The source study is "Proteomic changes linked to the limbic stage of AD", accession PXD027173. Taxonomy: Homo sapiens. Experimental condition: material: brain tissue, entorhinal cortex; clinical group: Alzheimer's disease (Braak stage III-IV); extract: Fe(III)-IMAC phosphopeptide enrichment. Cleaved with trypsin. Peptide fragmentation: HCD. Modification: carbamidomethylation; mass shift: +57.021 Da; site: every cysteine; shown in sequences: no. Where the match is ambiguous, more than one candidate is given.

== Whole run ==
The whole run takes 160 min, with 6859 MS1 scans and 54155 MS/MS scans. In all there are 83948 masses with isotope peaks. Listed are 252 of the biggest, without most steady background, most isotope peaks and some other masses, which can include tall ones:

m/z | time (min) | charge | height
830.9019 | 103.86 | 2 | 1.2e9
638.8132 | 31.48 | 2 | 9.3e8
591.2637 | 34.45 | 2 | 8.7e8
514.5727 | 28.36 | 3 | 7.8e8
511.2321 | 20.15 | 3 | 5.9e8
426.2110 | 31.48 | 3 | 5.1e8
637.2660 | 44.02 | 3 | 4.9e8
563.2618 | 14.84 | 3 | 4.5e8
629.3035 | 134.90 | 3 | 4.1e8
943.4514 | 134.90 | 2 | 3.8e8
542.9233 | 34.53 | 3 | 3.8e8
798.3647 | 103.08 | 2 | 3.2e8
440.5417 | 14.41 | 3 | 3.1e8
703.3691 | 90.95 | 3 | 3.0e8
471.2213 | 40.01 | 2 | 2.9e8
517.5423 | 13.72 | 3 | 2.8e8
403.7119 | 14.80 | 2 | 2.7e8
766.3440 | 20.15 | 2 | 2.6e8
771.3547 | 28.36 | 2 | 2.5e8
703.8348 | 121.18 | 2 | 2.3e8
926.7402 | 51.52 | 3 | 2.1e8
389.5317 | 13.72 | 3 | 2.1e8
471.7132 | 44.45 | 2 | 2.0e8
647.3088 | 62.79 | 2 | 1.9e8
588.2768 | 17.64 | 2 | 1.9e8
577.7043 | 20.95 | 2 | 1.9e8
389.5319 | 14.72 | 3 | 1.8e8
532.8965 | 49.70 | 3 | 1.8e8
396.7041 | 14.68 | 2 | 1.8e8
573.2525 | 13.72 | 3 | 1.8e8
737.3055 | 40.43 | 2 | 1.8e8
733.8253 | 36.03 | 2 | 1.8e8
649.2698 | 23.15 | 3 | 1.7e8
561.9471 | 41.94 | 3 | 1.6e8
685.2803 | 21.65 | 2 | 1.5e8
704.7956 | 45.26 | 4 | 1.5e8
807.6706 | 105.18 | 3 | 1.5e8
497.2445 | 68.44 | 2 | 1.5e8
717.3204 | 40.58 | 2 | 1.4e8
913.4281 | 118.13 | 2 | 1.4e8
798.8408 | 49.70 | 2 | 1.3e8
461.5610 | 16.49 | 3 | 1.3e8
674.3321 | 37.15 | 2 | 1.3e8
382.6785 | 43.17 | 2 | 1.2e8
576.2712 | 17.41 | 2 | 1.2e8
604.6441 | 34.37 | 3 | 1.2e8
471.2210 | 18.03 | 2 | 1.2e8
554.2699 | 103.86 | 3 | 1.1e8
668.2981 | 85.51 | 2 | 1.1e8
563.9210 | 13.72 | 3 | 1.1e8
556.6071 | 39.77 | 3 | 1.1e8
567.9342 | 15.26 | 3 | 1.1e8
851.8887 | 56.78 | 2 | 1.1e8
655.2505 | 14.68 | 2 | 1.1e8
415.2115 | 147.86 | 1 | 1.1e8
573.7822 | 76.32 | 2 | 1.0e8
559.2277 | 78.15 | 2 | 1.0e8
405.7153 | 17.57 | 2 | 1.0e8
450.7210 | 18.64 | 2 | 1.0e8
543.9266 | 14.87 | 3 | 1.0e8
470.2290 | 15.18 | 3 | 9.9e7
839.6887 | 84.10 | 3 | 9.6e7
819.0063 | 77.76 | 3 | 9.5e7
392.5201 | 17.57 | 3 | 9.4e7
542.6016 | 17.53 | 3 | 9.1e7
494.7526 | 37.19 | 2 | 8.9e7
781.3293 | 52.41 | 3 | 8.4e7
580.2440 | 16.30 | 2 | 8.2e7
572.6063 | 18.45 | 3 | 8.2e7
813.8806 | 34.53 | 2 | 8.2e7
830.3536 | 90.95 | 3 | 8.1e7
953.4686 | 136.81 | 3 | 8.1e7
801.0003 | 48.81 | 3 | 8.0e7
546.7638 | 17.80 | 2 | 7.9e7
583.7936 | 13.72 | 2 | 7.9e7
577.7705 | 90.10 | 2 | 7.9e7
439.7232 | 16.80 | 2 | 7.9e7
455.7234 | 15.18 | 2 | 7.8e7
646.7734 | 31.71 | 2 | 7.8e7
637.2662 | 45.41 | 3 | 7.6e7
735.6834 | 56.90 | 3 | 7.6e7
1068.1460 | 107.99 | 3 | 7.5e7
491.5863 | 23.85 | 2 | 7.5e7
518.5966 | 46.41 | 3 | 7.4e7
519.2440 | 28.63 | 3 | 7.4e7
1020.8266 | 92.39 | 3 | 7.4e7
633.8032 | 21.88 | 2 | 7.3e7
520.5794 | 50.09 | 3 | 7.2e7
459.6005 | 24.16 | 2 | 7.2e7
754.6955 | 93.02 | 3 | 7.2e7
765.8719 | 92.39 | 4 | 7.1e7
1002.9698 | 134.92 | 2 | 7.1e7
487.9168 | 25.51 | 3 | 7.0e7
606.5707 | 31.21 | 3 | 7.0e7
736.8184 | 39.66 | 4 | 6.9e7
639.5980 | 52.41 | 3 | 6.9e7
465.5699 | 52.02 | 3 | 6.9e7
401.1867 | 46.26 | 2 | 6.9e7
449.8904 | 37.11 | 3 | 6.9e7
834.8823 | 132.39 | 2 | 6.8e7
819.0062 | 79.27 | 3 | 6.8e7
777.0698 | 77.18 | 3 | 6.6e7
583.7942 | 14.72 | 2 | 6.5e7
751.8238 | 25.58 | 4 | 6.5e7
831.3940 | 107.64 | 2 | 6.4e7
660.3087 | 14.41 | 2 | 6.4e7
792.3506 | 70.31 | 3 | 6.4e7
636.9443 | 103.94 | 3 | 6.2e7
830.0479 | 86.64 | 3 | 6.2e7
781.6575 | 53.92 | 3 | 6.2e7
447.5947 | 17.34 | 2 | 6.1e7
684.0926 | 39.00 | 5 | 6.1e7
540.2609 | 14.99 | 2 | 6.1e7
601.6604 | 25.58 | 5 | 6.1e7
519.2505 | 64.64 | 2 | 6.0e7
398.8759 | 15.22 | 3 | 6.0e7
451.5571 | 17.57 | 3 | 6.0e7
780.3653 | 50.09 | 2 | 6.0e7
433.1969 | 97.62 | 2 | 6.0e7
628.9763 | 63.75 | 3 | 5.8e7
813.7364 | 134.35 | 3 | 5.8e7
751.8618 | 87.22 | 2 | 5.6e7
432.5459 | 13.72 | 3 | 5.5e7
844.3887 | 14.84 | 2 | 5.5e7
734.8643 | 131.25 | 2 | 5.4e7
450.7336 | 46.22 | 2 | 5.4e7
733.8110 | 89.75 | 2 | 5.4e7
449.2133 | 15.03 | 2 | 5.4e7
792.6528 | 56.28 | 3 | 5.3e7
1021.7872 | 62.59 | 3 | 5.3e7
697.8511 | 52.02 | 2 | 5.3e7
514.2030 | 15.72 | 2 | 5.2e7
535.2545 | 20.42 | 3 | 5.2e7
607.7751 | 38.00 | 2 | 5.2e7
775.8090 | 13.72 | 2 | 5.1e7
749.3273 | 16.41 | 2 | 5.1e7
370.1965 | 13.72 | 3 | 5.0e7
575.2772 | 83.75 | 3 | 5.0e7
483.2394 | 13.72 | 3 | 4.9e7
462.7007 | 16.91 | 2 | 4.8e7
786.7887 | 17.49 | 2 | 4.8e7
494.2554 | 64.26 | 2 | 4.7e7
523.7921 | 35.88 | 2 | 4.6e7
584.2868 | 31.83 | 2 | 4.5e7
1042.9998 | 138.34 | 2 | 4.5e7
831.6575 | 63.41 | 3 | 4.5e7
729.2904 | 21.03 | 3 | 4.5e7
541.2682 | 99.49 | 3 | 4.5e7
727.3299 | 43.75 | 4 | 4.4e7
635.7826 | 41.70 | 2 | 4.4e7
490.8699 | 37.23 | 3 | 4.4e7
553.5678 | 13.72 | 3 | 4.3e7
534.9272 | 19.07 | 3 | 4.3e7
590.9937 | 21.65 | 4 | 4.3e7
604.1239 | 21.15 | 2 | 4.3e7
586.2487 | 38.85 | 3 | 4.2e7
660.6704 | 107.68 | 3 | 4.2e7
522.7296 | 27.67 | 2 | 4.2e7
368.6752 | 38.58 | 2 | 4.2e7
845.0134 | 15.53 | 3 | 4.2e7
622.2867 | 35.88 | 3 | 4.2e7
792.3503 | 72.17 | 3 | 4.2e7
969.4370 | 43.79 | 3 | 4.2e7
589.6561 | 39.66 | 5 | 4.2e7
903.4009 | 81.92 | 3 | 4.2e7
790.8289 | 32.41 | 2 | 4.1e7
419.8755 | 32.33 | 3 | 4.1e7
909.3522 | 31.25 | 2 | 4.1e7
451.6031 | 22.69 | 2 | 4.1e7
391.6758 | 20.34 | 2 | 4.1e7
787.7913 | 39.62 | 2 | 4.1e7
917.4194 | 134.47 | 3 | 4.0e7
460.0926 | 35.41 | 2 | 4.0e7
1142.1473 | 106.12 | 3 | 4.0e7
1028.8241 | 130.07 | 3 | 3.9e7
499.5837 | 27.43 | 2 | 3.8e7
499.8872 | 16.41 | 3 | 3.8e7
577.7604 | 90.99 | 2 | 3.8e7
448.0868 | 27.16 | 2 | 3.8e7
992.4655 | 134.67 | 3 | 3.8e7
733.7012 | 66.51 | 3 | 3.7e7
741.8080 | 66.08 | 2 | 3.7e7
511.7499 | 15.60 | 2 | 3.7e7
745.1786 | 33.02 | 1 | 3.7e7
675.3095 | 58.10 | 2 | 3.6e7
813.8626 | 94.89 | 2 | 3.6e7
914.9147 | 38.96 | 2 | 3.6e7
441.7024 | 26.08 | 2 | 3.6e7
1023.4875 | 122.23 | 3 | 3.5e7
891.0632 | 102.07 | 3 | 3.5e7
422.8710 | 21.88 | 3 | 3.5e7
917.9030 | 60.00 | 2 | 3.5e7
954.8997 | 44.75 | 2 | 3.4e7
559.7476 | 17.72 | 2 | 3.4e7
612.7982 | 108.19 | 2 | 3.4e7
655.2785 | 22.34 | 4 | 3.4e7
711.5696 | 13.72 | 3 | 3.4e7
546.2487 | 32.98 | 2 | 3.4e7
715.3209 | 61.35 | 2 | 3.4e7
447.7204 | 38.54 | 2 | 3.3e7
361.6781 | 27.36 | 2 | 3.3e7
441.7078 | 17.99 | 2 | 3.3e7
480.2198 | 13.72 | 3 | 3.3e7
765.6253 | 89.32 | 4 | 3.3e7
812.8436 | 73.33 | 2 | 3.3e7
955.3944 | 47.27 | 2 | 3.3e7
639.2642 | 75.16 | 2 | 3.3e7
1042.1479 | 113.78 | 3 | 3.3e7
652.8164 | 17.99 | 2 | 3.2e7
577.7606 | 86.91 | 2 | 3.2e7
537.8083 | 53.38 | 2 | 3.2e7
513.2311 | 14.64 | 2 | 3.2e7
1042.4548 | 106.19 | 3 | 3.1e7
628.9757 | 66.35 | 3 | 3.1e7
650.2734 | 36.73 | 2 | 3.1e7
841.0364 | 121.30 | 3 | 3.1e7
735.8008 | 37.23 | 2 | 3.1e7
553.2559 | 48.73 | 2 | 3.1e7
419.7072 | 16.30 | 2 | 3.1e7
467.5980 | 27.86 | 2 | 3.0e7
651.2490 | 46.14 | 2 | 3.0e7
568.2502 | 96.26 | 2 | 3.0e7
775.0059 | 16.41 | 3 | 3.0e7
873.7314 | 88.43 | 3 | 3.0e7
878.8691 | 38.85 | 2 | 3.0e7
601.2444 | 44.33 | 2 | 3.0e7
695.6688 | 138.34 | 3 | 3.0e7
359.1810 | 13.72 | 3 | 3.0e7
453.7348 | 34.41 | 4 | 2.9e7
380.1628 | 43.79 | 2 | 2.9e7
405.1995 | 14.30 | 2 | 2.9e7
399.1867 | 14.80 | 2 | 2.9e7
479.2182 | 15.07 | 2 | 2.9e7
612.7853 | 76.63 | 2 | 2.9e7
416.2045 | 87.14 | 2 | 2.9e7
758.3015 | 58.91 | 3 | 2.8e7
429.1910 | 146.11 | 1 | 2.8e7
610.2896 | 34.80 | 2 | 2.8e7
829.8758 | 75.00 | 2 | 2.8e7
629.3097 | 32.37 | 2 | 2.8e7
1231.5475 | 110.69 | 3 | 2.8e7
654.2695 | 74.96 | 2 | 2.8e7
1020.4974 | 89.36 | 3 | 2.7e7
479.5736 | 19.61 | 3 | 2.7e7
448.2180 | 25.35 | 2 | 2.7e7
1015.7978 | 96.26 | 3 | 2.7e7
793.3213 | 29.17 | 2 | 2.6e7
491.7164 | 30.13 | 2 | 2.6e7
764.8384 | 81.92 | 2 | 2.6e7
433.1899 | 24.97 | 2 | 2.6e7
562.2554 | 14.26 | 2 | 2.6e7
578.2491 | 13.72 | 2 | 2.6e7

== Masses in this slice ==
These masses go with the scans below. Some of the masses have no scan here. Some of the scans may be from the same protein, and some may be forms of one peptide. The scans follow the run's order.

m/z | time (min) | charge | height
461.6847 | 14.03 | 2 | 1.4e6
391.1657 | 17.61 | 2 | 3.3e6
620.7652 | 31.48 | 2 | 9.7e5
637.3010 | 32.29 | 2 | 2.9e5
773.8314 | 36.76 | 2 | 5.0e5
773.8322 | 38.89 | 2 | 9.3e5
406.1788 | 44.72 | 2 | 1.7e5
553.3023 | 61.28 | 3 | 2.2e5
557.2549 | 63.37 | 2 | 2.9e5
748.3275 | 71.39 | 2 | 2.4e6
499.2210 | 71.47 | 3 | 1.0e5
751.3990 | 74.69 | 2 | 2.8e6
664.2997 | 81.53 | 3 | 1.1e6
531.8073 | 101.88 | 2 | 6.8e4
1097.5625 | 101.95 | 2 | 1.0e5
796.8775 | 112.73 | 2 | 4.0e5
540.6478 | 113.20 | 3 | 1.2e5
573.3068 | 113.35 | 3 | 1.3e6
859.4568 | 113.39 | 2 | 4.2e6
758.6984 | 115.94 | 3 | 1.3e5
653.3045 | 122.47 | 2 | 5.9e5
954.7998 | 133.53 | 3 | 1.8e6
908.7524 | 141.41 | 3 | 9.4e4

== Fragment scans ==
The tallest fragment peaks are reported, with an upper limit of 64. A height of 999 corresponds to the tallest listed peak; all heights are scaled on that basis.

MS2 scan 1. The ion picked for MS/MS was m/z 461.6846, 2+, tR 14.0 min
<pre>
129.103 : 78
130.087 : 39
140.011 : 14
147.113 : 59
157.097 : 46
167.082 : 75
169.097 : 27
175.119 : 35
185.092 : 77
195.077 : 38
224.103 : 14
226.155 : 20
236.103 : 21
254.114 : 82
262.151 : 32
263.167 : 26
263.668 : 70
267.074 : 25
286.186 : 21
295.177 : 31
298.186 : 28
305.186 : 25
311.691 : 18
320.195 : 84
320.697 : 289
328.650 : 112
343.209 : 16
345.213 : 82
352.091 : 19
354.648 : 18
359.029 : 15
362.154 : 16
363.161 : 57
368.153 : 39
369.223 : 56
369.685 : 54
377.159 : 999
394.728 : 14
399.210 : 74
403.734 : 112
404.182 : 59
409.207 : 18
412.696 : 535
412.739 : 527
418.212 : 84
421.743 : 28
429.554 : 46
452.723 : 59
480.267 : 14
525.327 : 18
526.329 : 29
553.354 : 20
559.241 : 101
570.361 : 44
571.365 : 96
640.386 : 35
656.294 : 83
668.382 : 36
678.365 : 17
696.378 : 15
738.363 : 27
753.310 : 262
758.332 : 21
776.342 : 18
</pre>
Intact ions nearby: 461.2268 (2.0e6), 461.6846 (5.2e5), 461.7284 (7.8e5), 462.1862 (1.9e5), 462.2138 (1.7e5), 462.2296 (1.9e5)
Fragment assignments: 175.119 is y(1) +R; 262.151 is y(2) +S; 399.210 is y(3) +H; 559.241 is y(4) +C; 656.294 is y(5) +P; 328.650 is y(5)(2+); 267.074 is b(2) +VS(ph); 363.161 is y(6)-H3PO4(2+); 169.097 is b(2)-H3PO4; 412.696 is precursor-H3PO4(2+)
Top hit: VS(ph)PCHSR
Confidence: secure, 99%
Alternative assignments: none found

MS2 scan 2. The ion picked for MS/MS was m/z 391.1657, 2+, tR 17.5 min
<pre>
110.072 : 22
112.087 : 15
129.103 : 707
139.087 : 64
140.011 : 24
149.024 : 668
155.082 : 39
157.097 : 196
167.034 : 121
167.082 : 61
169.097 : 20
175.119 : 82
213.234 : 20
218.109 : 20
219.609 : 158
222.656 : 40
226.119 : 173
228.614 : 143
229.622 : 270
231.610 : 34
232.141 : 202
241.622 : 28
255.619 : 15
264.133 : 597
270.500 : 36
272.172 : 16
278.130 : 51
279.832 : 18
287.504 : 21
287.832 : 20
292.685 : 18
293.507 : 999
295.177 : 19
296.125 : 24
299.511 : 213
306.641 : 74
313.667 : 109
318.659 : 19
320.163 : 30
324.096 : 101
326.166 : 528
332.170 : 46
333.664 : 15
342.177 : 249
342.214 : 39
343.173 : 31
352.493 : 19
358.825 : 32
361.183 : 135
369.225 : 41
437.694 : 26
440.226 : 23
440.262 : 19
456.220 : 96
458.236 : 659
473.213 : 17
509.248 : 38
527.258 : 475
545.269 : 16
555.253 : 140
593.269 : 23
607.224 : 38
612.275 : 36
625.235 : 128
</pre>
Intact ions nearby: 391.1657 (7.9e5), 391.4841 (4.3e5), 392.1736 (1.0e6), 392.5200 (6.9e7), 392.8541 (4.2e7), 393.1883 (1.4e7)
Fragment assignments: 175.119 is y(1) +R; 232.141 is y(2) +G; 361.183 is y(3) +E; 458.236 is y(4) +P; 229.622 is y(4)(2+); 625.235 is y(5) +S(ph); 157.097 is b(2) +GV; 324.096 is b(3) +S(ph); 343.173 is y(3)-H2O; 440.226 is y(4)-H2O; 527.258 is y(5)-H3PO4; 264.133 is y(5)-H3PO4(2+); 313.667 is y(6)-H3PO4(2+); 139.087 is b(2)-H2O; 226.119 is b(3)-H3PO4; 129.103 is a(2); 342.177 is precursor-H3PO4(2+); 112.087 is R-NH3 immonium
Top hit: GVS(ph)PEGR
Confidence: secure, 99%
Alternative assignments: none found

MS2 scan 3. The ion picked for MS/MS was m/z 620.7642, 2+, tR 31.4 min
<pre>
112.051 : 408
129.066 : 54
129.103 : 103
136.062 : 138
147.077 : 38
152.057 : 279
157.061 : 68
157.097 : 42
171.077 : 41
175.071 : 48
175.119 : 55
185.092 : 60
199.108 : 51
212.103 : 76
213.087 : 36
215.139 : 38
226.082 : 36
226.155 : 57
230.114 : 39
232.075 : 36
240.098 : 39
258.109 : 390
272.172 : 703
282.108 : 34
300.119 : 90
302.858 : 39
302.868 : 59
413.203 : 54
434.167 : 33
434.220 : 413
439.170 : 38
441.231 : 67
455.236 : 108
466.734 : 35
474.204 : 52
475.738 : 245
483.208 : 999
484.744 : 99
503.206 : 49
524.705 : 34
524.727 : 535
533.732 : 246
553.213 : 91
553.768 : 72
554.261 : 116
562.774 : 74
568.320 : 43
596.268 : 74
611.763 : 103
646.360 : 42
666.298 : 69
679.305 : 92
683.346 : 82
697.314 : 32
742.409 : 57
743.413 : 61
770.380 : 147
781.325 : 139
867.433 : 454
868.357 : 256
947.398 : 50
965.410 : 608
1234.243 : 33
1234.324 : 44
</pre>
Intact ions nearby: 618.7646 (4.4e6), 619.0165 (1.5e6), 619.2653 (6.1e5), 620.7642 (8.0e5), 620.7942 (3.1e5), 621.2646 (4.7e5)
Fragment assignments: 175.119 is y(1) +R; 272.172 is y(2) +P; 439.170 is y(3) +S(ph); 553.213 is y(4) +N; 666.298 is y(5) +I; 781.325 is y(6) +D; 868.357 is y(7) +S; 965.410 is y(8) +P; 483.208 is y(8)(2+); 533.732 is y(9)(2+) +T; 175.071 is b(2) +SS; 455.236 is y(4)-H3PO4; 568.320 is y(5)-H3PO4; 683.346 is y(6)-H3PO4; 770.380 is y(7)-H3PO4; 867.433 is y(8)-H3PO4; 947.398 is y(8)-H2O; 434.220 is y(8)-H3PO4(2+); 474.204 is y(8)-H2O(2+); 484.744 is y(9)-H3PO4(2+); 524.727 is y(9)-H2O(2+); 157.061 is b(2)-H2O; 258.109 is b(3)-H2O; 147.077 is a(2); 611.763 is precursor-H2O(2+); 157.097 is internal PS-CO; 185.092 is internal PS; 199.108 is internal TP; 282.108 is internal PSD-H2O; 300.119 is internal PSD; 413.203 is internal PSDI
Top hit: SSTPSDINS(ph)PR
Confidence: secure, 99%
Alternative assignments: none found

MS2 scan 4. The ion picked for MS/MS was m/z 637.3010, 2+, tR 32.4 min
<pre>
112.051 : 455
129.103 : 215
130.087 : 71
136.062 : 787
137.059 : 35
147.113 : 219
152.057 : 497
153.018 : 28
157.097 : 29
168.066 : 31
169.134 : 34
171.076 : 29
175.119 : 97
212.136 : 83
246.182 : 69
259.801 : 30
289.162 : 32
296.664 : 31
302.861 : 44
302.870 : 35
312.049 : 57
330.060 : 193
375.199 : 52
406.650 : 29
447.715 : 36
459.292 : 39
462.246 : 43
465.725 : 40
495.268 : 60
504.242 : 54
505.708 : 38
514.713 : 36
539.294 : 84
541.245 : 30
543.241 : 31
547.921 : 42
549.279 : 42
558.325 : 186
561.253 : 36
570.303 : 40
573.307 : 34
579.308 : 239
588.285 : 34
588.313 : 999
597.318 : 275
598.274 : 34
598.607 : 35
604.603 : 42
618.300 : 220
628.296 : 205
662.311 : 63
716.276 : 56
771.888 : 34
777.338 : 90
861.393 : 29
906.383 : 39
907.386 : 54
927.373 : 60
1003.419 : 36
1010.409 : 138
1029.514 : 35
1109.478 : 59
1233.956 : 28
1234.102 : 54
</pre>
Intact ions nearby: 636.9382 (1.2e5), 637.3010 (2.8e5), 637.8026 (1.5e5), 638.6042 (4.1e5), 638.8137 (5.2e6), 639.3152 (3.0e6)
Fragment assignments: 147.113 is y(1) +K; 246.182 is y(2) +V; 558.325 is y(5) +PNT; 462.246 is b(4); 549.279 is b(5) +S; 716.276 is b(6) +S(ph); 927.373 is b(8) +PN; 514.713 is b(9)(2+) +T; 129.103 is y(1)-H2O; 130.087 is y(1)-NH3; 618.300 is b(6)-H3PO4; 1010.409 is b(9)-H2O; 465.725 is b(9)-H3PO4(2+); 505.708 is b(9)-H2O(2+); 1029.514 is b(10)-H3PO4; 1109.478 is b(10)-H2O; 588.313 is precursor-H3PO4(2+); 628.296 is precursor-H2O(2+)
Top hit: (pyro)-QPPRSS(ph)PNTVK
Confidence: secure, 98%
Alternative assignments: none found

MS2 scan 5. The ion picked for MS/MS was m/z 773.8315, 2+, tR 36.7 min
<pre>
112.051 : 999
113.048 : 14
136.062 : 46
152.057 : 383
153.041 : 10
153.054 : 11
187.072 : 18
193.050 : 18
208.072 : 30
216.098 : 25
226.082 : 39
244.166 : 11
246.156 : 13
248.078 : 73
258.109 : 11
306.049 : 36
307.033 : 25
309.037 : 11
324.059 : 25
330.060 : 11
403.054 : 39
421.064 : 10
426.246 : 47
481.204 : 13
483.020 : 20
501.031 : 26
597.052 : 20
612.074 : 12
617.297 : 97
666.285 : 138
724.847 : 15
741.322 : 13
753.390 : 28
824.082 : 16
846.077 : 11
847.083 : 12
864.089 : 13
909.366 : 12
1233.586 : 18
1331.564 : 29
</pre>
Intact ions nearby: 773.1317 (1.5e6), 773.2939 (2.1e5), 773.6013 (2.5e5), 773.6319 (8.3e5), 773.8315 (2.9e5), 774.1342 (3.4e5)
Fragment assignments: 426.246 is y(4); 753.390 is y(7) +PET; 1331.564 is y(13); 666.285 is y(13)(2+); 216.098 is b(2) +SQ; 1233.586 is y(13)-H3PO4; 617.297 is y(13)-H3PO4(2+); 724.847 is precursor-H3PO4(2+)
Top hit: SQPGAEGS(ph)PETPPGR
Confidence: uncertain, 60%
Alternative assignments: none of these [uncertain, 40%]

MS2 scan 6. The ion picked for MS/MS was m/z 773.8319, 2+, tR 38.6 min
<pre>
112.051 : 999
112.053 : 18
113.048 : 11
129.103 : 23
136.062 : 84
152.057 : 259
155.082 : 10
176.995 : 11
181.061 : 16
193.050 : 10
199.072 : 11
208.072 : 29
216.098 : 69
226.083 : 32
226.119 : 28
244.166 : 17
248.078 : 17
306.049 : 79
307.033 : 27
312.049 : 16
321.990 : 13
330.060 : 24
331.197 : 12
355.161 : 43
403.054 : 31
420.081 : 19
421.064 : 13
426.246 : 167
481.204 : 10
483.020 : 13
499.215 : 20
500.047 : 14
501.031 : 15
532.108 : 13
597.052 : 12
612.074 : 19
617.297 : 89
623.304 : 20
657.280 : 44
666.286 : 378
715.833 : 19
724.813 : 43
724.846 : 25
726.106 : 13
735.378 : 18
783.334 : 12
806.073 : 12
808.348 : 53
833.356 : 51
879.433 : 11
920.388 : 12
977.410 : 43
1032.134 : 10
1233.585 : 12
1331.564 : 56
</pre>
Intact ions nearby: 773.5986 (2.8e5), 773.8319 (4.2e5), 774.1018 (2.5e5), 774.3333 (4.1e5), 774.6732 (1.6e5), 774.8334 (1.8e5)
Fragment assignments: 426.246 is y(4); 833.356 is y(7) +PET(ph); 920.388 is y(8) +S; 977.410 is y(9) +G; 1331.564 is y(13); 666.286 is y(13)(2+); 216.098 is b(2) +SQ; 735.378 is y(7)-H3PO4; 879.433 is y(9)-H3PO4; 1233.585 is y(13)-H3PO4; 617.297 is y(13)-H3PO4(2+); 657.280 is y(13)-H2O(2+); 199.072 is b(2)-NH3; 724.846 is precursor-H3PO4(2+); 226.119 is internal PGA; 355.161 is internal PGAE; 499.215 is internal PGAEGS
Top hit: SQPGAEGSPET(ph)PPGR
Confidence: favoured, 80%
Alternative assignments: SQPGEAGSPET(ph)PPGR [outside chance, 5%]
These differ by one swap of neighbours.

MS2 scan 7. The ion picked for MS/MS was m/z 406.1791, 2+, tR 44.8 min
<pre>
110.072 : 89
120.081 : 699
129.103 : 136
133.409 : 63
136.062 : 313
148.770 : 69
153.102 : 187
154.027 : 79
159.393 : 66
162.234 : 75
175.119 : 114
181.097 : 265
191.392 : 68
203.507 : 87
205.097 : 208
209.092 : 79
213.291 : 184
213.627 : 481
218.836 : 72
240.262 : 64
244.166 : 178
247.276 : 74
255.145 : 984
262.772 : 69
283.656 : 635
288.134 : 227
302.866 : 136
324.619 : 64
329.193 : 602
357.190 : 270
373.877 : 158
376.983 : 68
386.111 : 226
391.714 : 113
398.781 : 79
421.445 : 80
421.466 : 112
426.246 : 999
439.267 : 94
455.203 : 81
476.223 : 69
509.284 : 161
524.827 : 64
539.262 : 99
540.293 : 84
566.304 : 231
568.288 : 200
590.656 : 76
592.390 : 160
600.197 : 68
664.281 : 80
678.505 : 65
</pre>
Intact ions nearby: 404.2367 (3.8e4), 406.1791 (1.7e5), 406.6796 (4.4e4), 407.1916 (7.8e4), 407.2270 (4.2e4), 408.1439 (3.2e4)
Fragment assignments: 175.119 is y(1) +R; 329.193 is y(3) +PG; 426.246 is y(4) +P; 213.627 is y(4)(2+); 664.281 is y(6) +GT(ph); 205.097 is b(2) +FG; 386.111 is b(3) +T(ph); 509.284 is y(5)-H3PO4; 255.145 is y(5)-H3PO4(2+); 566.304 is y(6)-H3PO4; 283.656 is y(6)-H3PO4(2+); 288.134 is b(3)-H3PO4; 539.262 is b(6)-H3PO4; 357.190 is precursor-H3PO4(2+); 120.081 is F immonium
Top hit: FGT(ph)PPGR
Confidence: secure, 99%
Alternative assignments: none found

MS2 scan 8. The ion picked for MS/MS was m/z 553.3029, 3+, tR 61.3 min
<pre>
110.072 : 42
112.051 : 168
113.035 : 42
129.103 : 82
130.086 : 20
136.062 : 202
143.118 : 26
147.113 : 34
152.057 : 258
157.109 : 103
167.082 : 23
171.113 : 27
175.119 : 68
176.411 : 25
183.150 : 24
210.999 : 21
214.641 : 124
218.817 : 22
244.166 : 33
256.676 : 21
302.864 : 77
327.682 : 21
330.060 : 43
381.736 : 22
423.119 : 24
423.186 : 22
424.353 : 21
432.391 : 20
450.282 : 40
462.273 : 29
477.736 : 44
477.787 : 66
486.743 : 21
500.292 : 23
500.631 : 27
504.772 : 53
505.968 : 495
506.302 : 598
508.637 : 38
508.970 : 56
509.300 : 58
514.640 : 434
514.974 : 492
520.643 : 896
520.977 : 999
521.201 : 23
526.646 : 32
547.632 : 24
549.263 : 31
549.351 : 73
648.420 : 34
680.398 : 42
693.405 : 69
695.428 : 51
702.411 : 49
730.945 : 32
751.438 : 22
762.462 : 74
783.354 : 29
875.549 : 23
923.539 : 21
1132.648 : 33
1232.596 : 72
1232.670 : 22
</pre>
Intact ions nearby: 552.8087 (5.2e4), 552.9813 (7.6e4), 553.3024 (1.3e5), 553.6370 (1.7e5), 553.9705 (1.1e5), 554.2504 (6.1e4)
Fragment assignments: 175.119 is y(1) +R; 214.641 is y(3)(2+) +PR; 783.354 is y(6) +STS(ph); 450.282 is b(4); 549.351 is b(5) +V; 648.420 is b(6) +V; 762.462 is b(7) +N; 381.736 is b(7)(2+); 875.549 is b(8) +L; 157.109 is y(1)-H2O; 702.411 is y(13)-H3PO4(2+); 1132.648 is b(11)-H3PO4; 693.405 is b(13)-H3PO4(2+); 520.643 is precursor-H3PO4(3+); 547.632 is precursor-NH3(3+); 520.977 is precursor-H3PO4(3+) isotope
Top hit: RPPVVVNLSTS(ph)PRR
Confidence: favoured, 75%
Alternative assignments: RPPVVVNLS(ph)TSPRR [outside chance, 15%]; RPPVVVNLST(ph)SPRR [outside chance, 5%]
The peaks do not settle the modification site.

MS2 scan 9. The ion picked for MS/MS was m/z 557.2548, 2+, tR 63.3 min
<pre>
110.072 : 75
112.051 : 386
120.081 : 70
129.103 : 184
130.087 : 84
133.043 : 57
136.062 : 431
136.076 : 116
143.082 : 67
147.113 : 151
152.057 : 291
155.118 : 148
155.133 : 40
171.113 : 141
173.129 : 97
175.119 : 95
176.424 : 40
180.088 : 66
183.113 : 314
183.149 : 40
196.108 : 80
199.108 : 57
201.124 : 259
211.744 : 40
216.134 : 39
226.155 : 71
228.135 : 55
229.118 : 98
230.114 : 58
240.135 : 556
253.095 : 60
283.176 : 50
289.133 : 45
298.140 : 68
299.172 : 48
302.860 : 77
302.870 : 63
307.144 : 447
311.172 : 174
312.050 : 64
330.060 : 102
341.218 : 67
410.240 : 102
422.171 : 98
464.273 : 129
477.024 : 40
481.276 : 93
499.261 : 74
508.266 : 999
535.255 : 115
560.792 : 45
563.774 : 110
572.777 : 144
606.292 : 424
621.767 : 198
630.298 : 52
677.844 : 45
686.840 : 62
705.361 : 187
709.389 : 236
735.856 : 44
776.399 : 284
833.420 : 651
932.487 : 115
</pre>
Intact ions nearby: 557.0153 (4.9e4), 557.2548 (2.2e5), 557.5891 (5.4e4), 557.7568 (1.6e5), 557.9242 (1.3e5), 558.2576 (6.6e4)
Fragment assignments: 147.113 is y(1) +K; 307.144 is y(2) +C; 422.171 is y(3) +D; 535.255 is y(4) +L; 606.292 is y(5) +A; 705.361 is y(6) +V; 776.399 is y(7) +A; 833.420 is y(8) +G; 932.487 is y(9) +V; 129.103 is y(1)-H2O; 130.087 is y(1)-NH3; 289.133 is y(2)-H2O; 183.113 is b(2)-H3PO4; 240.135 is b(3)-H3PO4; 311.172 is b(4)-H3PO4; 410.240 is b(5)-H3PO4; 481.276 is b(6)-H3PO4; 709.389 is b(8)-H3PO4; 253.095 is a(2); 508.266 is precursor-H3PO4(2+); 171.113 is internal AV; 201.124 is internal LD-CO; 228.135 is internal VGA; 229.118 is internal LD; 299.172 is internal GAVA; 133.043 is C(cam) immonium
Top hit: T(ph)VGAVALDCK
Confidence: secure, 99%
Alternative assignments: none found

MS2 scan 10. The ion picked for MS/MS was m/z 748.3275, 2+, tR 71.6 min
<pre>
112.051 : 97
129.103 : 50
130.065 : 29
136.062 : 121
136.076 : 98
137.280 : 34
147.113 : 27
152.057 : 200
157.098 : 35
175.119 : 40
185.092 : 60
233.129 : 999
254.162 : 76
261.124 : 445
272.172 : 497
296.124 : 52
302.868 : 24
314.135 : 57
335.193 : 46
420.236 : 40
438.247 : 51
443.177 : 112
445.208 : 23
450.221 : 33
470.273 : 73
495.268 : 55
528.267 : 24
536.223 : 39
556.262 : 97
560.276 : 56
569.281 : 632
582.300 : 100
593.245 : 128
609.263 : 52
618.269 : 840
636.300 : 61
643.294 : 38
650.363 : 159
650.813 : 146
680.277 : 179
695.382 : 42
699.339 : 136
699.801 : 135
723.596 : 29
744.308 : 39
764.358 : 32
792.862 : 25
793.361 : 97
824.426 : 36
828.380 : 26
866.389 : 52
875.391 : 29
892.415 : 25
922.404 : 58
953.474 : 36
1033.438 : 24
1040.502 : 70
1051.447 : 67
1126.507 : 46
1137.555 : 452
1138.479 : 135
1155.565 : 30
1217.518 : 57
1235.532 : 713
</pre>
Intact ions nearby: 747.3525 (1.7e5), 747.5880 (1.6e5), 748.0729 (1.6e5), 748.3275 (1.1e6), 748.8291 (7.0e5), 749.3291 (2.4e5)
Fragment assignments: 175.119 is y(1) +R; 272.172 is y(2) +P; 536.223 is y(4) +PS(ph); 593.245 is y(5) +G; 680.277 is y(6) +S; 793.361 is y(7) +L; 922.404 is y(8) +E; 1051.447 is y(9) +E; 1138.479 is y(10) +S; 1235.532 is y(11) +P; 618.269 is y(11)(2+); 699.801 is y(12)(2+) +Y; 261.124 is b(2) +PY; 445.208 is b(4) +PS; 254.162 is y(2)-H2O; 438.247 is y(4)-H3PO4; 495.268 is y(5)-H3PO4; 582.300 is y(6)-H3PO4; 695.382 is y(7)-H3PO4; 824.426 is y(8)-H3PO4; 953.474 is y(9)-H3PO4; 1033.438 is y(9)-H2O; 1040.502 is y(10)-H3PO4; 1137.555 is y(11)-H3PO4; 1217.518 is y(11)-H2O; 569.281 is y(11)-H3PO4(2+); 609.263 is y(11)-H2O(2+); 650.813 is y(12)-H3PO4(2+); 1126.507 is b(11)-H3PO4; 233.129 is a(2); 699.339 is precursor-H3PO4(2+); 157.098 is internal PS-CO; 185.092 is internal PS; 296.124 is internal PSE-H2O; 314.135 is internal PSE; 443.177 is internal PSEE; 556.262 is internal PSEEL; 643.294 is internal PSEELS; 136.076 is Y immonium
Top hit: PYPSEELSGPS(ph)PR
Confidence: secure, 99%
Alternative assignments: none found

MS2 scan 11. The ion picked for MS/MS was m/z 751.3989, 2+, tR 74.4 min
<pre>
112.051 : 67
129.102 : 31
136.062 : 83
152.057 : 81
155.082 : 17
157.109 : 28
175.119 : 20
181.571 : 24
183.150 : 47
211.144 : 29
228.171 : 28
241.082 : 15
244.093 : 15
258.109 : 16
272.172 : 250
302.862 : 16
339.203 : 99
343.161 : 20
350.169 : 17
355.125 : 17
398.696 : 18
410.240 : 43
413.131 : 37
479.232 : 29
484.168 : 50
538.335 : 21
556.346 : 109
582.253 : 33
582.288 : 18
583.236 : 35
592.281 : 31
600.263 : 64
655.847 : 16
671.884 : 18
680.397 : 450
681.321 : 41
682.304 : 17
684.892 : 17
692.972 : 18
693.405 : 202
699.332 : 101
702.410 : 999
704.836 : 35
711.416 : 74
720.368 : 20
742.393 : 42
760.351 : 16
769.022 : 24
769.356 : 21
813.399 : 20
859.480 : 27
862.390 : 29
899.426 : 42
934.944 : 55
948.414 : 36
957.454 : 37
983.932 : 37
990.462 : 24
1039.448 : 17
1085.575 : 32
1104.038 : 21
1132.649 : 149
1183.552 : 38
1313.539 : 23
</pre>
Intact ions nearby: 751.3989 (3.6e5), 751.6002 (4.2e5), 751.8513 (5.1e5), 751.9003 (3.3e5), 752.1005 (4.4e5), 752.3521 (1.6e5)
Fragment assignments: 175.119 is y(1) +R; 272.172 is y(2) +P; 157.109 is y(1)-H2O; 1132.649 is b(11)-H3PO4; 702.410 is precursor-H3PO4(2+); 742.393 is precursor-H2O(2+)
Top hit: RPPVVVNLSTS(ph)PR
Confidence: uncertain, 50%
Alternative assignments: RPPVVVNLS(ph)TSPR [outside chance, 10%]; none of these [uncertain, 40%]
The peaks do not settle the modification site.

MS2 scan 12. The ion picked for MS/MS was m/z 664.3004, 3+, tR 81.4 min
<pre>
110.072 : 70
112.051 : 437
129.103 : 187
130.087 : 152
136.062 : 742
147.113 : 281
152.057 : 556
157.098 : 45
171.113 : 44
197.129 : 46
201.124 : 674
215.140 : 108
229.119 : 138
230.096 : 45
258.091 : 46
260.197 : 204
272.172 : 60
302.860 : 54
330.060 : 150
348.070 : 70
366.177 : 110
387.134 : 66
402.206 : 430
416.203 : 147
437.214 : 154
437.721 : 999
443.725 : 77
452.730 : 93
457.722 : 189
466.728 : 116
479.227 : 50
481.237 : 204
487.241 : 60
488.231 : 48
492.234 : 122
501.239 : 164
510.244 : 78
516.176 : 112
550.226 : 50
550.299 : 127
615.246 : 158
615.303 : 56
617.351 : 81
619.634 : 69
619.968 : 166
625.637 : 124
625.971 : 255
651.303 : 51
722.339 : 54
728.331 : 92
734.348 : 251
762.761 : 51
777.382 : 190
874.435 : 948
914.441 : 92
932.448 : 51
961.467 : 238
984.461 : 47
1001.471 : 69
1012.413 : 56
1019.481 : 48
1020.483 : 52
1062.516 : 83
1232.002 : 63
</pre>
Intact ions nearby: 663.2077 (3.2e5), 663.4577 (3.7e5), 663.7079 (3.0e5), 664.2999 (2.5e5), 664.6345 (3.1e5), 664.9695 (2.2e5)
Fragment assignments: none
Top hit: not identified

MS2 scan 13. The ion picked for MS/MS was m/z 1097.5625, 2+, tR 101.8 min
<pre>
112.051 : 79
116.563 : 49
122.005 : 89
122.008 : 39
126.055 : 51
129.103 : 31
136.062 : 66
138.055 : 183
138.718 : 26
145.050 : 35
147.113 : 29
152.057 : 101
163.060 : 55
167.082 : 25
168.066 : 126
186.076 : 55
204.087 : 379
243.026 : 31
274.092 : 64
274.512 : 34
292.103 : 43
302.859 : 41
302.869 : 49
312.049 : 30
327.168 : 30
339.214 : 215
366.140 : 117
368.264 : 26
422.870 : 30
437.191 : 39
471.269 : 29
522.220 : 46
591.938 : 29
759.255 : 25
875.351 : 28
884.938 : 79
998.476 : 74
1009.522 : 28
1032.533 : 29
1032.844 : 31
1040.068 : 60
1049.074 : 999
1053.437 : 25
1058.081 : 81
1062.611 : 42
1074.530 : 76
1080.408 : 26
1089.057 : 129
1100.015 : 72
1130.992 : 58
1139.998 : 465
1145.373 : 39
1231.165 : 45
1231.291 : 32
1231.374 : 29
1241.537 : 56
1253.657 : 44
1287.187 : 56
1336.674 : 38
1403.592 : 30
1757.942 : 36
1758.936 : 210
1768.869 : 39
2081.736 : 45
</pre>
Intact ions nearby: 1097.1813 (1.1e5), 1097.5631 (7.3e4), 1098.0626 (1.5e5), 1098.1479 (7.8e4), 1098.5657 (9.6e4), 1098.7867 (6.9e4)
Fragment assignments: 471.269 is y(5); 1062.611 is y(12); 1757.942 is y(21); 437.191 is b(3) +RLS(ph); 339.214 is b(3)-H3PO4; 1089.057 is precursor-NH3(2+)
Top hit: RLS(ph)PPGGSGSGVPGGGPLLPAAGR
Confidence: uncertain, 60%
Alternative assignments: none of these [uncertain, 40%]

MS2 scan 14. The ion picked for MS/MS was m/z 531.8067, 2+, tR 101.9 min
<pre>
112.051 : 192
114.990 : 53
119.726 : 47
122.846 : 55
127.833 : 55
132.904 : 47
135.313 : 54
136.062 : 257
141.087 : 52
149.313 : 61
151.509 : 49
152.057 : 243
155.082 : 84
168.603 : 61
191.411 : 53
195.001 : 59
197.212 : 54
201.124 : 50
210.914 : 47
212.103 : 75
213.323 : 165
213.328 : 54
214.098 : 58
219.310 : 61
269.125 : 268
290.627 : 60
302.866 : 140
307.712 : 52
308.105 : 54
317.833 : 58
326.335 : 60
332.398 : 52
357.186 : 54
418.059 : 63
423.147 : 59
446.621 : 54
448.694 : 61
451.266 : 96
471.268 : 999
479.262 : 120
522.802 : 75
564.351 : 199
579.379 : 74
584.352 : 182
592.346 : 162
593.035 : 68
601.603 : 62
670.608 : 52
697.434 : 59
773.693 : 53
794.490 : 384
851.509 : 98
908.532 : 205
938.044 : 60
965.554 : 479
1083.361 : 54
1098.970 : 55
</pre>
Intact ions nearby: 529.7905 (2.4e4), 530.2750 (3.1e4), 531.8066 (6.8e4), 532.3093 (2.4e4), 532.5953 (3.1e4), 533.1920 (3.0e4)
Fragment assignments: 471.268 is y(5); 584.352 is y(6) +L; 697.434 is y(7) +L; 794.490 is y(8) +P; 851.509 is y(9) +G; 908.532 is y(10) +G; 965.554 is y(11) +G; 155.082 is b(2) +PG; 212.103 is b(3) +G; 269.125 is b(4) +G; 479.262 is b(6) +PL; 592.346 is b(7) +L; 357.186 is y(4)-NH3; 451.266 is a(6); 564.351 is a(7); 522.802 is precursor-H2O(2+)
Top hit: PGGGPLLPAAGR
Confidence: secure, 99%
Alternative assignments: none found

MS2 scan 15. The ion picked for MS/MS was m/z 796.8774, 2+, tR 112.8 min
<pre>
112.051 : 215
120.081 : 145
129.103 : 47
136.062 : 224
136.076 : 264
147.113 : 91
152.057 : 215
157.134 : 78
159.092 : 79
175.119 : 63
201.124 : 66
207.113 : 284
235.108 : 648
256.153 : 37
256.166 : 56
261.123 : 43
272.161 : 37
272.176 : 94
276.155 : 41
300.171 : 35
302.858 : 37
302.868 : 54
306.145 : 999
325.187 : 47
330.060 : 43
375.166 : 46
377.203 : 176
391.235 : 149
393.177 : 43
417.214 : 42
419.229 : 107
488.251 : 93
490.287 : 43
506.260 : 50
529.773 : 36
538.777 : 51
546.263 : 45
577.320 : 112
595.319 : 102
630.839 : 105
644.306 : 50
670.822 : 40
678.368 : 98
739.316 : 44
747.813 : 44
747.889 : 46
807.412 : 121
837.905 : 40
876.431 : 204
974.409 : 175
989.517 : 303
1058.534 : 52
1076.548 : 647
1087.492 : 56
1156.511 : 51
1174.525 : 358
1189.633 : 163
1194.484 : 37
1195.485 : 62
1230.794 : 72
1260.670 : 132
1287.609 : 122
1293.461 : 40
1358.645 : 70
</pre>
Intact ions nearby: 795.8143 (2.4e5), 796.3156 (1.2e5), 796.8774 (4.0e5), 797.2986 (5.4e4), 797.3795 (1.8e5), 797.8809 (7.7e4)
Fragment assignments: 147.113 is y(1) +K; 276.155 is y(2) +E; 377.203 is y(3) +T; 490.287 is y(4) +L; 577.320 is y(5) +S; 678.368 is y(6) +T; 807.412 is y(7) +E; 974.409 is y(8) +S(ph); 1087.492 is y(9) +L; 1174.525 is y(10) +S; 1287.609 is y(11) +L; 644.306 is y(11)(2+); 1358.645 is y(12) +A; 235.108 is b(2) +YA; 306.145 is b(3) +A; 419.229 is b(4) +L; 506.260 is b(5) +S; 129.103 is y(1)-H2O; 876.431 is y(8)-H3PO4; 989.517 is y(9)-H3PO4; 1076.548 is y(10)-H3PO4; 1156.511 is y(10)-H2O; 538.777 is y(10)-H3PO4(2+); 1189.633 is y(11)-H3PO4; 595.319 is y(11)-H3PO4(2+); 1260.670 is y(12)-H3PO4; 630.839 is y(12)-H3PO4(2+); 670.822 is y(12)-H2O(2+); 488.251 is b(5)-H2O; 207.113 is a(2); 391.235 is a(4); 747.889 is precursor-H3PO4(2+); 201.124 is internal LS; 256.166 is internal AAL; 272.161 is internal ALS; 136.076 is Y immonium
Top hit: YAALSLS(ph)ETSLTEK
Confidence: secure, 99%
Alternative assignments: none found

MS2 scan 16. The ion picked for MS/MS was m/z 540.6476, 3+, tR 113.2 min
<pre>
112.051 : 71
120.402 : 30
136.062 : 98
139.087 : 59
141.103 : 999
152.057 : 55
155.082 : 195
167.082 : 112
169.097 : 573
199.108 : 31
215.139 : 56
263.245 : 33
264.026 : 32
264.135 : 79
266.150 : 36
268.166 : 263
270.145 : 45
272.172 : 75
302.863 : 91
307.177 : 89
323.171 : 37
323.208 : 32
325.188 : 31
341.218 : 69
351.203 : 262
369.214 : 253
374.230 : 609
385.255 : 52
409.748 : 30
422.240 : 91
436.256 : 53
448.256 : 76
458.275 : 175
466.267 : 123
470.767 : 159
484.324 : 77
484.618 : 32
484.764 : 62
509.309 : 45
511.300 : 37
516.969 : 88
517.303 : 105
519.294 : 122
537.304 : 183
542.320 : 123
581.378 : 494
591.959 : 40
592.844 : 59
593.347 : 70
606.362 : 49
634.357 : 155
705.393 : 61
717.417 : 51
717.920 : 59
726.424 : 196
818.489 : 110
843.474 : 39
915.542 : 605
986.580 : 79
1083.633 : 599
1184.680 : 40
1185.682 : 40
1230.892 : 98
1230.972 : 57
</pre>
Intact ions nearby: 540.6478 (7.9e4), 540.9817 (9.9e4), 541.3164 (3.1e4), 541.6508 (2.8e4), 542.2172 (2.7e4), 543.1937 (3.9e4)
Fragment assignments: 272.172 is y(2) +PR; 385.255 is y(3) +L; 484.324 is y(4) +V; 581.378 is y(5) +P; 374.230 is y(7)(2+) +S(-h2o)P; 818.489 is y(8) +A; 409.748 is y(8)(2+); 915.542 is y(9) +P; 458.275 is y(9)(2+); 986.580 is y(10) +A; 1083.633 is y(11) +P; 542.320 is y(11)(2+); 1184.680 is y(12) +T; 592.844 is y(12)(2+); 726.424 is y(15)(2+) +PGL; 484.618 is y(15)(3+); 516.969 is y(16)(3+) +P; 169.097 is b(2) +AP; 266.150 is b(3) +P; 323.171 is b(4) +G; 436.256 is b(5) +L; 537.304 is b(6) +T; 634.357 is b(7) +P; 705.393 is b(8) +A; 717.417 is y(15)-H2O(2+); 519.294 is b(6)-H2O; 141.103 is a(2); 509.309 is a(6); 606.362 is a(7); 139.087 is internal S(-h2o)P-CO; 155.082 is internal PG; 167.082 is internal S(-h2o)P; 199.108 is internal TP; 215.139 is internal LT; 264.135 is internal S(-h2o)PP; 268.166 is internal PGL; 270.145 is internal TPA; 369.214 is internal PGLT; 466.267 is internal PPGLT; 517.303 is y(16)(3+) isotope; 593.347 is y(12)(2+) isotope; 717.920 is y(15)-H2O(2+) isotope; 1185.682 is y(12) isotope
Top hit: APPGLTPAPAS(-h2o)PPVLPR
Confidence: probable, 85%
Alternative assignments: none of these [outside chance, 15%]

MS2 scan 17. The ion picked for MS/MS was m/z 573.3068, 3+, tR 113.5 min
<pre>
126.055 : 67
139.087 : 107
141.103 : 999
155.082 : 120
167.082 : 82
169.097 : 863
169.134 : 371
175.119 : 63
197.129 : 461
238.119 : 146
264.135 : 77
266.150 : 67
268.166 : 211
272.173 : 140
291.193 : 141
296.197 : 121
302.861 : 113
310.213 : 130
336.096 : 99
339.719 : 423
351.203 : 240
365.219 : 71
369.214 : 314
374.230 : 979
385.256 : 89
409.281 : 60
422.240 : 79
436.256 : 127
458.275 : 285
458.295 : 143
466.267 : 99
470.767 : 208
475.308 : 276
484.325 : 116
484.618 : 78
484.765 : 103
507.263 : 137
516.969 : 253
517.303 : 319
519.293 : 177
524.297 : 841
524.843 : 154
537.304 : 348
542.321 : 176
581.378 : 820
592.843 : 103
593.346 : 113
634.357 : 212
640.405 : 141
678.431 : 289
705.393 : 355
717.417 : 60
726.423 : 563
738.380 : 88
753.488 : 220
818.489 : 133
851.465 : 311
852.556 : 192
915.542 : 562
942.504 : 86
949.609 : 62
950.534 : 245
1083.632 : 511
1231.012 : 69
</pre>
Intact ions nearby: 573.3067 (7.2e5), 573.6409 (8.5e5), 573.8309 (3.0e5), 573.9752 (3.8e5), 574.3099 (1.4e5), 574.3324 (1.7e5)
Relative to scan 16, the neutral mass is about 97.98 Da heavier. Shared peaks include that scan's b(5), b(6), b(7), b(8), y(2), y(3), y(4) and y(5). Moved by the same mass, divided by the ion's charge: scan 16's y(9)(2+) to 507.263.
Fragment assignments: 175.119 is y(1) +R; 272.173 is y(2) +P; 385.256 is y(3) +L; 484.325 is y(4) +V; 581.378 is y(5) +P; 291.193 is y(5)(2+); 678.431 is y(6) +P; 339.719 is y(6)(2+); 507.263 is y(9)(2+) +PAS(ph); 169.097 is b(2) +AP; 266.150 is b(3) +P; 436.256 is b(5) +GL; 537.304 is b(6) +T; 634.357 is b(7) +P; 705.393 is b(8) +A; 374.230 is y(7)-H3PO4(2+); 818.489 is y(8)-H3PO4; 915.542 is y(9)-H3PO4; 458.275 is y(9)-H3PO4(2+); 1083.632 is y(11)-H3PO4; 542.321 is y(11)-H3PO4(2+); 592.843 is y(12)-H3PO4(2+); 726.423 is y(15)-H3PO4(2+); 519.293 is b(6)-H2O; 942.504 is b(11)-H3PO4; 141.103 is a(2); 155.082 is internal PG; 169.134 is internal PV-CO; 197.129 is internal PV; 268.166 is internal PGL; 310.213 is internal PVL; 336.096 is internal PAS(ph); 365.219 is internal PPGL; 369.214 is internal PGLT; 466.267 is internal PPGLT; 593.346 is y(12)-H3PO4(2+) isotope
Top hit: APPGLTPAPAS(ph)PPVLPR
Confidence: secure, 99%
Alternative assignments: none found

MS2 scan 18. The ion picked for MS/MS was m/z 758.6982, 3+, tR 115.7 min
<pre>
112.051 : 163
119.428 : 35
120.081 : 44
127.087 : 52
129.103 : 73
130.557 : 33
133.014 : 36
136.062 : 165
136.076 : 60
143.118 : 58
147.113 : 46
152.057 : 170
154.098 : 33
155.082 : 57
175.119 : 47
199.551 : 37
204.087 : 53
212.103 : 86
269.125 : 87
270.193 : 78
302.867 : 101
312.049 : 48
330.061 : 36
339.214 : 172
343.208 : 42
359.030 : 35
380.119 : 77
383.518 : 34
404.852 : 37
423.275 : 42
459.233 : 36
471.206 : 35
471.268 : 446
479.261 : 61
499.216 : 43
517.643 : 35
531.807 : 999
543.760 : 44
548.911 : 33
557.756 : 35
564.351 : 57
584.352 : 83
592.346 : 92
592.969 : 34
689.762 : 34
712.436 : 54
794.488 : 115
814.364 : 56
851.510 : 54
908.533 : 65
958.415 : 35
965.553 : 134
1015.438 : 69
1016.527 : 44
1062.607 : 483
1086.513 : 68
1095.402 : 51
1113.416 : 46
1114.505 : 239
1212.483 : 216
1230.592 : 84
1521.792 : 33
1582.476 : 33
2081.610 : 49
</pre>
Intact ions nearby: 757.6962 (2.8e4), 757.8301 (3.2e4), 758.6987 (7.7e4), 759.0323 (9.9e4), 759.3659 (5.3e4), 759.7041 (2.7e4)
Against scan 14, this peptide measures about 1211.47 Da heavier. The peaks in common include scan 14's y(5), y(6), y(8), y(9), y(10) and y(11).
Fragment assignments: 175.119 is y(1) +R; 471.268 is y(5); 584.352 is y(6) +L; 794.488 is y(8) +PL; 851.510 is y(9) +G; 908.533 is y(10) +G; 965.553 is y(11) +G; 1062.607 is y(12) +P; 531.807 is y(12)(2+); 270.193 is b(2) +RL; 1113.416 is b(11); 1212.483 is b(12) +V; 127.087 is b(2)-NH3(2+); 339.214 is b(3)-H3PO4; 814.364 is b(8)-H3PO4; 958.415 is b(10)-H3PO4; 1015.438 is b(11)-H3PO4; 1095.402 is b(11)-H2O; 1114.505 is b(12)-H3PO4; 557.756 is b(12)-H3PO4(2+); 155.082 is internal PG; 212.103 is internal PGG; 269.125 is internal PGGG; 479.261 is internal PGGGPL
Top hit: RLS(ph)PPGGS(ph)GSGVPGGGPLLPAAGR
Confidence: probable, 85%
Alternative assignments: RLS(ph)PPGGSGS(ph)GVPGGGPLLPAAGR [outside chance, 10%]
The peaks do not settle the modification site.

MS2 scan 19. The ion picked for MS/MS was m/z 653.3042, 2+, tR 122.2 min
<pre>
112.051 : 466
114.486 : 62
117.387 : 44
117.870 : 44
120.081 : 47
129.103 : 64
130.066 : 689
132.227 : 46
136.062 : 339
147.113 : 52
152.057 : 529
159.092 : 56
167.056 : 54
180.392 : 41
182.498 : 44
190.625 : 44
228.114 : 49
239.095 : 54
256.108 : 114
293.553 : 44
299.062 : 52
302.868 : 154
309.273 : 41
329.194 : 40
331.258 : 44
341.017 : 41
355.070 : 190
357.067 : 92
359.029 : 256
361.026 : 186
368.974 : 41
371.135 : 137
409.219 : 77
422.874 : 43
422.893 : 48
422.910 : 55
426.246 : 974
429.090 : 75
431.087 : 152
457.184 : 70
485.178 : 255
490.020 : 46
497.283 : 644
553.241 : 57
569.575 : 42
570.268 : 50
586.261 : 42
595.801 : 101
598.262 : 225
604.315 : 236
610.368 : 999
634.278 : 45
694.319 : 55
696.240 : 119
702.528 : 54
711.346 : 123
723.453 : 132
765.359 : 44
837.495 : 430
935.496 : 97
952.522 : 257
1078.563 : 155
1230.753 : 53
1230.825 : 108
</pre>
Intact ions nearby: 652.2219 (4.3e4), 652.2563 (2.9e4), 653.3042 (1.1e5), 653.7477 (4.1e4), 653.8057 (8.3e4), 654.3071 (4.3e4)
Fragment assignments: 329.194 is y(3) +GPR; 426.246 is y(4) +P; 497.283 is y(5) +A; 610.368 is y(6) +L; 723.453 is y(7) +I; 837.495 is y(8) +N; 952.522 is y(9) +D; 696.240 is b(5); 409.219 is y(4)-NH3; 935.496 is y(9)-NH3; 256.108 is b(2)-H3PO4; 371.135 is b(3)-H3PO4; 485.178 is b(4)-H3PO4; 598.262 is b(5)-H3PO4; 711.346 is b(6)-H3PO4; 604.315 is precursor-H3PO4(2+); 159.092 is W immonium
Top hit: S(ph)WDNILAPGPR
Confidence: secure, 99%
Alternative assignments: none found

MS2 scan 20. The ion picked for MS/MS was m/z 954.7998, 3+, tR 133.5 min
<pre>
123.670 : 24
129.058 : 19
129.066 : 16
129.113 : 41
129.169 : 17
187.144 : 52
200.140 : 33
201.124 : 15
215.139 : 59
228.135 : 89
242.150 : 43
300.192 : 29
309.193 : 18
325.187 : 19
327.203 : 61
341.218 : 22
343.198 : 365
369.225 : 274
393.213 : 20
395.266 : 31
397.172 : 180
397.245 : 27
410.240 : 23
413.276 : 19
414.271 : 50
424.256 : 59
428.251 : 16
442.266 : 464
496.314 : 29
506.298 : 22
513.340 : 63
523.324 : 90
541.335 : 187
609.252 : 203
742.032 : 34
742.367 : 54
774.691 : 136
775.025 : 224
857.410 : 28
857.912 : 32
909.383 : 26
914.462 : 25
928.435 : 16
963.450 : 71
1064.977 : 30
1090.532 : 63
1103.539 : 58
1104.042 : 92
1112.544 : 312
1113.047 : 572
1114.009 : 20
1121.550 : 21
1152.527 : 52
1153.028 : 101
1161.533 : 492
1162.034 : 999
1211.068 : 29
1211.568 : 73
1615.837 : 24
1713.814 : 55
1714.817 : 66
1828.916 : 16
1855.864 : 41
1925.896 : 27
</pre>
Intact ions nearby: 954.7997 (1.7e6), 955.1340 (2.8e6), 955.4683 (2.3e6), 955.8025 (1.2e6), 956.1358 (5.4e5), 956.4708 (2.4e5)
Fragment assignments: 369.225 is y(3) +PPR; 909.383 is y(9); 1713.814 is y(16); 857.410 is y(16)(2+); 1925.896 is y(18) +PD; 963.450 is y(18)(2+); 1161.533 is y(22)(2+); 1211.068 is y(23)(2+) +V; 215.139 is b(2) +TL; 343.198 is b(3) +Q; 442.266 is b(4) +V; 541.335 is b(5) +V; 1615.837 is y(16)-H3PO4; 914.462 is y(18)-H3PO4(2+); 1112.544 is y(22)-H3PO4(2+); 1152.527 is y(22)-H2O(2+); 1153.028 is y(22)-NH3(2+); 325.187 is b(3)-H2O; 424.256 is b(4)-H2O; 523.324 is b(5)-H2O; 187.144 is a(2); 414.271 is a(4); 513.340 is a(5); 200.140 is internal QV-CO; 228.135 is internal QV; 242.150 is internal LQ; 327.203 is internal QVV; 341.218 is internal LQV; 395.266 is internal PLLA; 397.172 is internal PPSD; 609.252 is internal PPSDPD; 129.113 is R immonium; 857.912 is y(16)(2+) isotope; 1113.047 is y(22)-H3PO4(2+) isotope; 1162.034 is y(22)(2+) isotope; 1211.568 is y(23)(2+) isotope; 1714.817 is y(16) isotope
Top hit: TLQVVPPSDPDPLLASWHGGTGTS(ph)PPR
Confidence: favoured, 75%
Alternative assignments: TLQVVPPSDPDPLLASWHGGTGT(ph)SPPR [outside chance, 10%]; TLQVVPPSDPDPLLASWHGGT(ph)GTSPPR [outside chance, 5%]
The peaks do not settle the modification site.

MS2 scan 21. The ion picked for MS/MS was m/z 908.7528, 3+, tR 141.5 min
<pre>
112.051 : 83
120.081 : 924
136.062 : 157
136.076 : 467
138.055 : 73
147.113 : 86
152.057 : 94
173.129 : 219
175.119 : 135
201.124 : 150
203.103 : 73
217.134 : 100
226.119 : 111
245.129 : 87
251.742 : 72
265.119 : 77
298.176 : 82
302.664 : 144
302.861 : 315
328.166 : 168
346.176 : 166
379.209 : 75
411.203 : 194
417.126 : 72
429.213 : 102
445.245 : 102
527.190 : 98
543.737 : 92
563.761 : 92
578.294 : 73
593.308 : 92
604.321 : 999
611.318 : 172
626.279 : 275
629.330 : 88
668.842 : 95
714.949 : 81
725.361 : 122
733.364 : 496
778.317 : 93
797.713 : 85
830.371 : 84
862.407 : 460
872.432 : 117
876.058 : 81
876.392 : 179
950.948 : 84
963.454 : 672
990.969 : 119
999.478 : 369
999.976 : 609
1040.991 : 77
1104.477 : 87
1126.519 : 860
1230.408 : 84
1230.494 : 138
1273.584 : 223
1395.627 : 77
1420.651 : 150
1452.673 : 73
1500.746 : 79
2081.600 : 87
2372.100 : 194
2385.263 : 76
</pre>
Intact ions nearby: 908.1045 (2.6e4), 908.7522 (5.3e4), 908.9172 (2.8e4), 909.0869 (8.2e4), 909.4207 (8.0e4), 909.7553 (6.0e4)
Fragment assignments: 175.119 is y(1) +R; 379.209 is y(3) +GF; 604.321 is y(5) +PQ; 302.664 is y(5)(2+); 733.364 is y(6) +E; 862.407 is y(7) +E; 963.454 is y(8) +T; 1126.519 is y(9) +Y; 563.761 is y(9)(2+); 1273.584 is y(10) +F; 1420.651 is y(11) +F; 950.948 is y(16)(2+); 999.478 is y(17)(2+) +P; 201.124 is b(2) +SL; 298.176 is b(3) +P; 445.245 is b(4) +F; 990.969 is y(17)-NH3(2+); 1040.991 is y(18)-H3PO4(2+); 629.330 is b(6)-H3PO4; 1500.746 is b(14)-H3PO4; 173.129 is a(2); 217.134 is internal PF-CO; 226.119 is internal PQ; 245.129 is internal PF; 265.119 is internal YT; 328.166 is internal PFT-H2O; 346.176 is internal PFT; 527.190 is internal PFTT(ph); 578.294 is internal PPGPTQ; 120.081 is F immonium; 136.076 is Y immonium; 999.976 is y(17)(2+) isotope
Top hit: SLPFTT(ph)PPGPTQFFYTEEPQGFR
Confidence: probable, 95%
Alternative assignments: SLPFT(ph)TPPGPTQFFYTEEPQGFR [outside chance, 5%]
The peaks do not settle the modification site.

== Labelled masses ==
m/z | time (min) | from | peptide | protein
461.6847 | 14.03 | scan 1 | VS(ph)PCHSR | KAZN
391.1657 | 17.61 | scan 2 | GVS(ph)PEGR | AJM1
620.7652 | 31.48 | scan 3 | SSTPSDINS(ph)PR | KAZN
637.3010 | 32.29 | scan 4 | (pyro)-QPPRSS(ph)PNTVK | CHRM1
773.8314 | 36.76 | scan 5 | SQPGAEGS(ph)PETPPGR (uncertain) | CHRM1, if the peptide is right
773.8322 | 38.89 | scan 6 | SQPGAEGSPET(ph)PPGR (uncertain) | CHRM1, if the peptide is right
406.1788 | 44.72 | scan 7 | FGT(ph)PPGR | KAZN
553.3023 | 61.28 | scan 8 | RPPVVVNLSTS(ph)PRR (site uncertain) | AJM1
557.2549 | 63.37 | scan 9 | T(ph)VGAVALDCK | ASRGL1
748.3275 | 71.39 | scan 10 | PYPSEELSGPS(ph)PR | AJM1
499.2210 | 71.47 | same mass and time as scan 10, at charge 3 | PYPSEELSGPS(ph)PR | AJM1
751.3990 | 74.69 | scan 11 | RPPVVVNLSTS(ph)PR (only a guess) | AJM1, if the peptide is right
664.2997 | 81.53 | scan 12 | unlabelled | -
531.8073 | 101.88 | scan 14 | PGGGPLLPAAGR | NLGN2
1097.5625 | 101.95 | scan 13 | RLS(ph)PPGGSGSGVPGGGPLLPAAGR (uncertain) | NLGN2, if the peptide is right
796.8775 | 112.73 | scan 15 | YAALSLS(ph)ETSLTEK | AJM1
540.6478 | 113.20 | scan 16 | APPGLTPAPAS(-h2o)PPVLPR | AJM1
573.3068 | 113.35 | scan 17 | APPGLTPAPAS(ph)PPVLPR | AJM1
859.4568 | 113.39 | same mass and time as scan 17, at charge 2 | APPGLTPAPAS(ph)PPVLPR | AJM1
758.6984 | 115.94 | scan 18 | RLS(ph)PPGGS(ph)GSGVPGGGPLLPAAGR (site uncertain) | NLGN2
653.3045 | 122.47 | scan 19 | S(ph)WDNILAPGPR | AJM1
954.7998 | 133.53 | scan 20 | TLQVVPPSDPDPLLASWHGGTGTS(ph)PPR (site uncertain) | AJM1
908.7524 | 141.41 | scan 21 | SLPFTT(ph)PPGPTQFFYTEEPQGFR (site uncertain) | AJM1

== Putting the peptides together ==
- Scans 1, 3 and 7: 3 peptides of Kazrin (KAZN, Q674X7). These scans cover residues 309-315, 331-341 and 693-699 of its 775 residues.
- Scans 2, 8, 10, 15, 16, 17, 19, 20 and 21: 8 peptides of Apical junction component 1 homolog (AJM1, C9J069). These scans cover residues 99-115, 269-291, 309-321, 411-437, 448-458 and 482-516 of its 976 residues. Scan 11 may belong here too.
- Scans 14 and 18: 2 peptides of Neuroligin-2 (NLGN2, Q8NFZ4). These scans cover residues 711-734 of its 835 residues. Scan 13 may belong here too.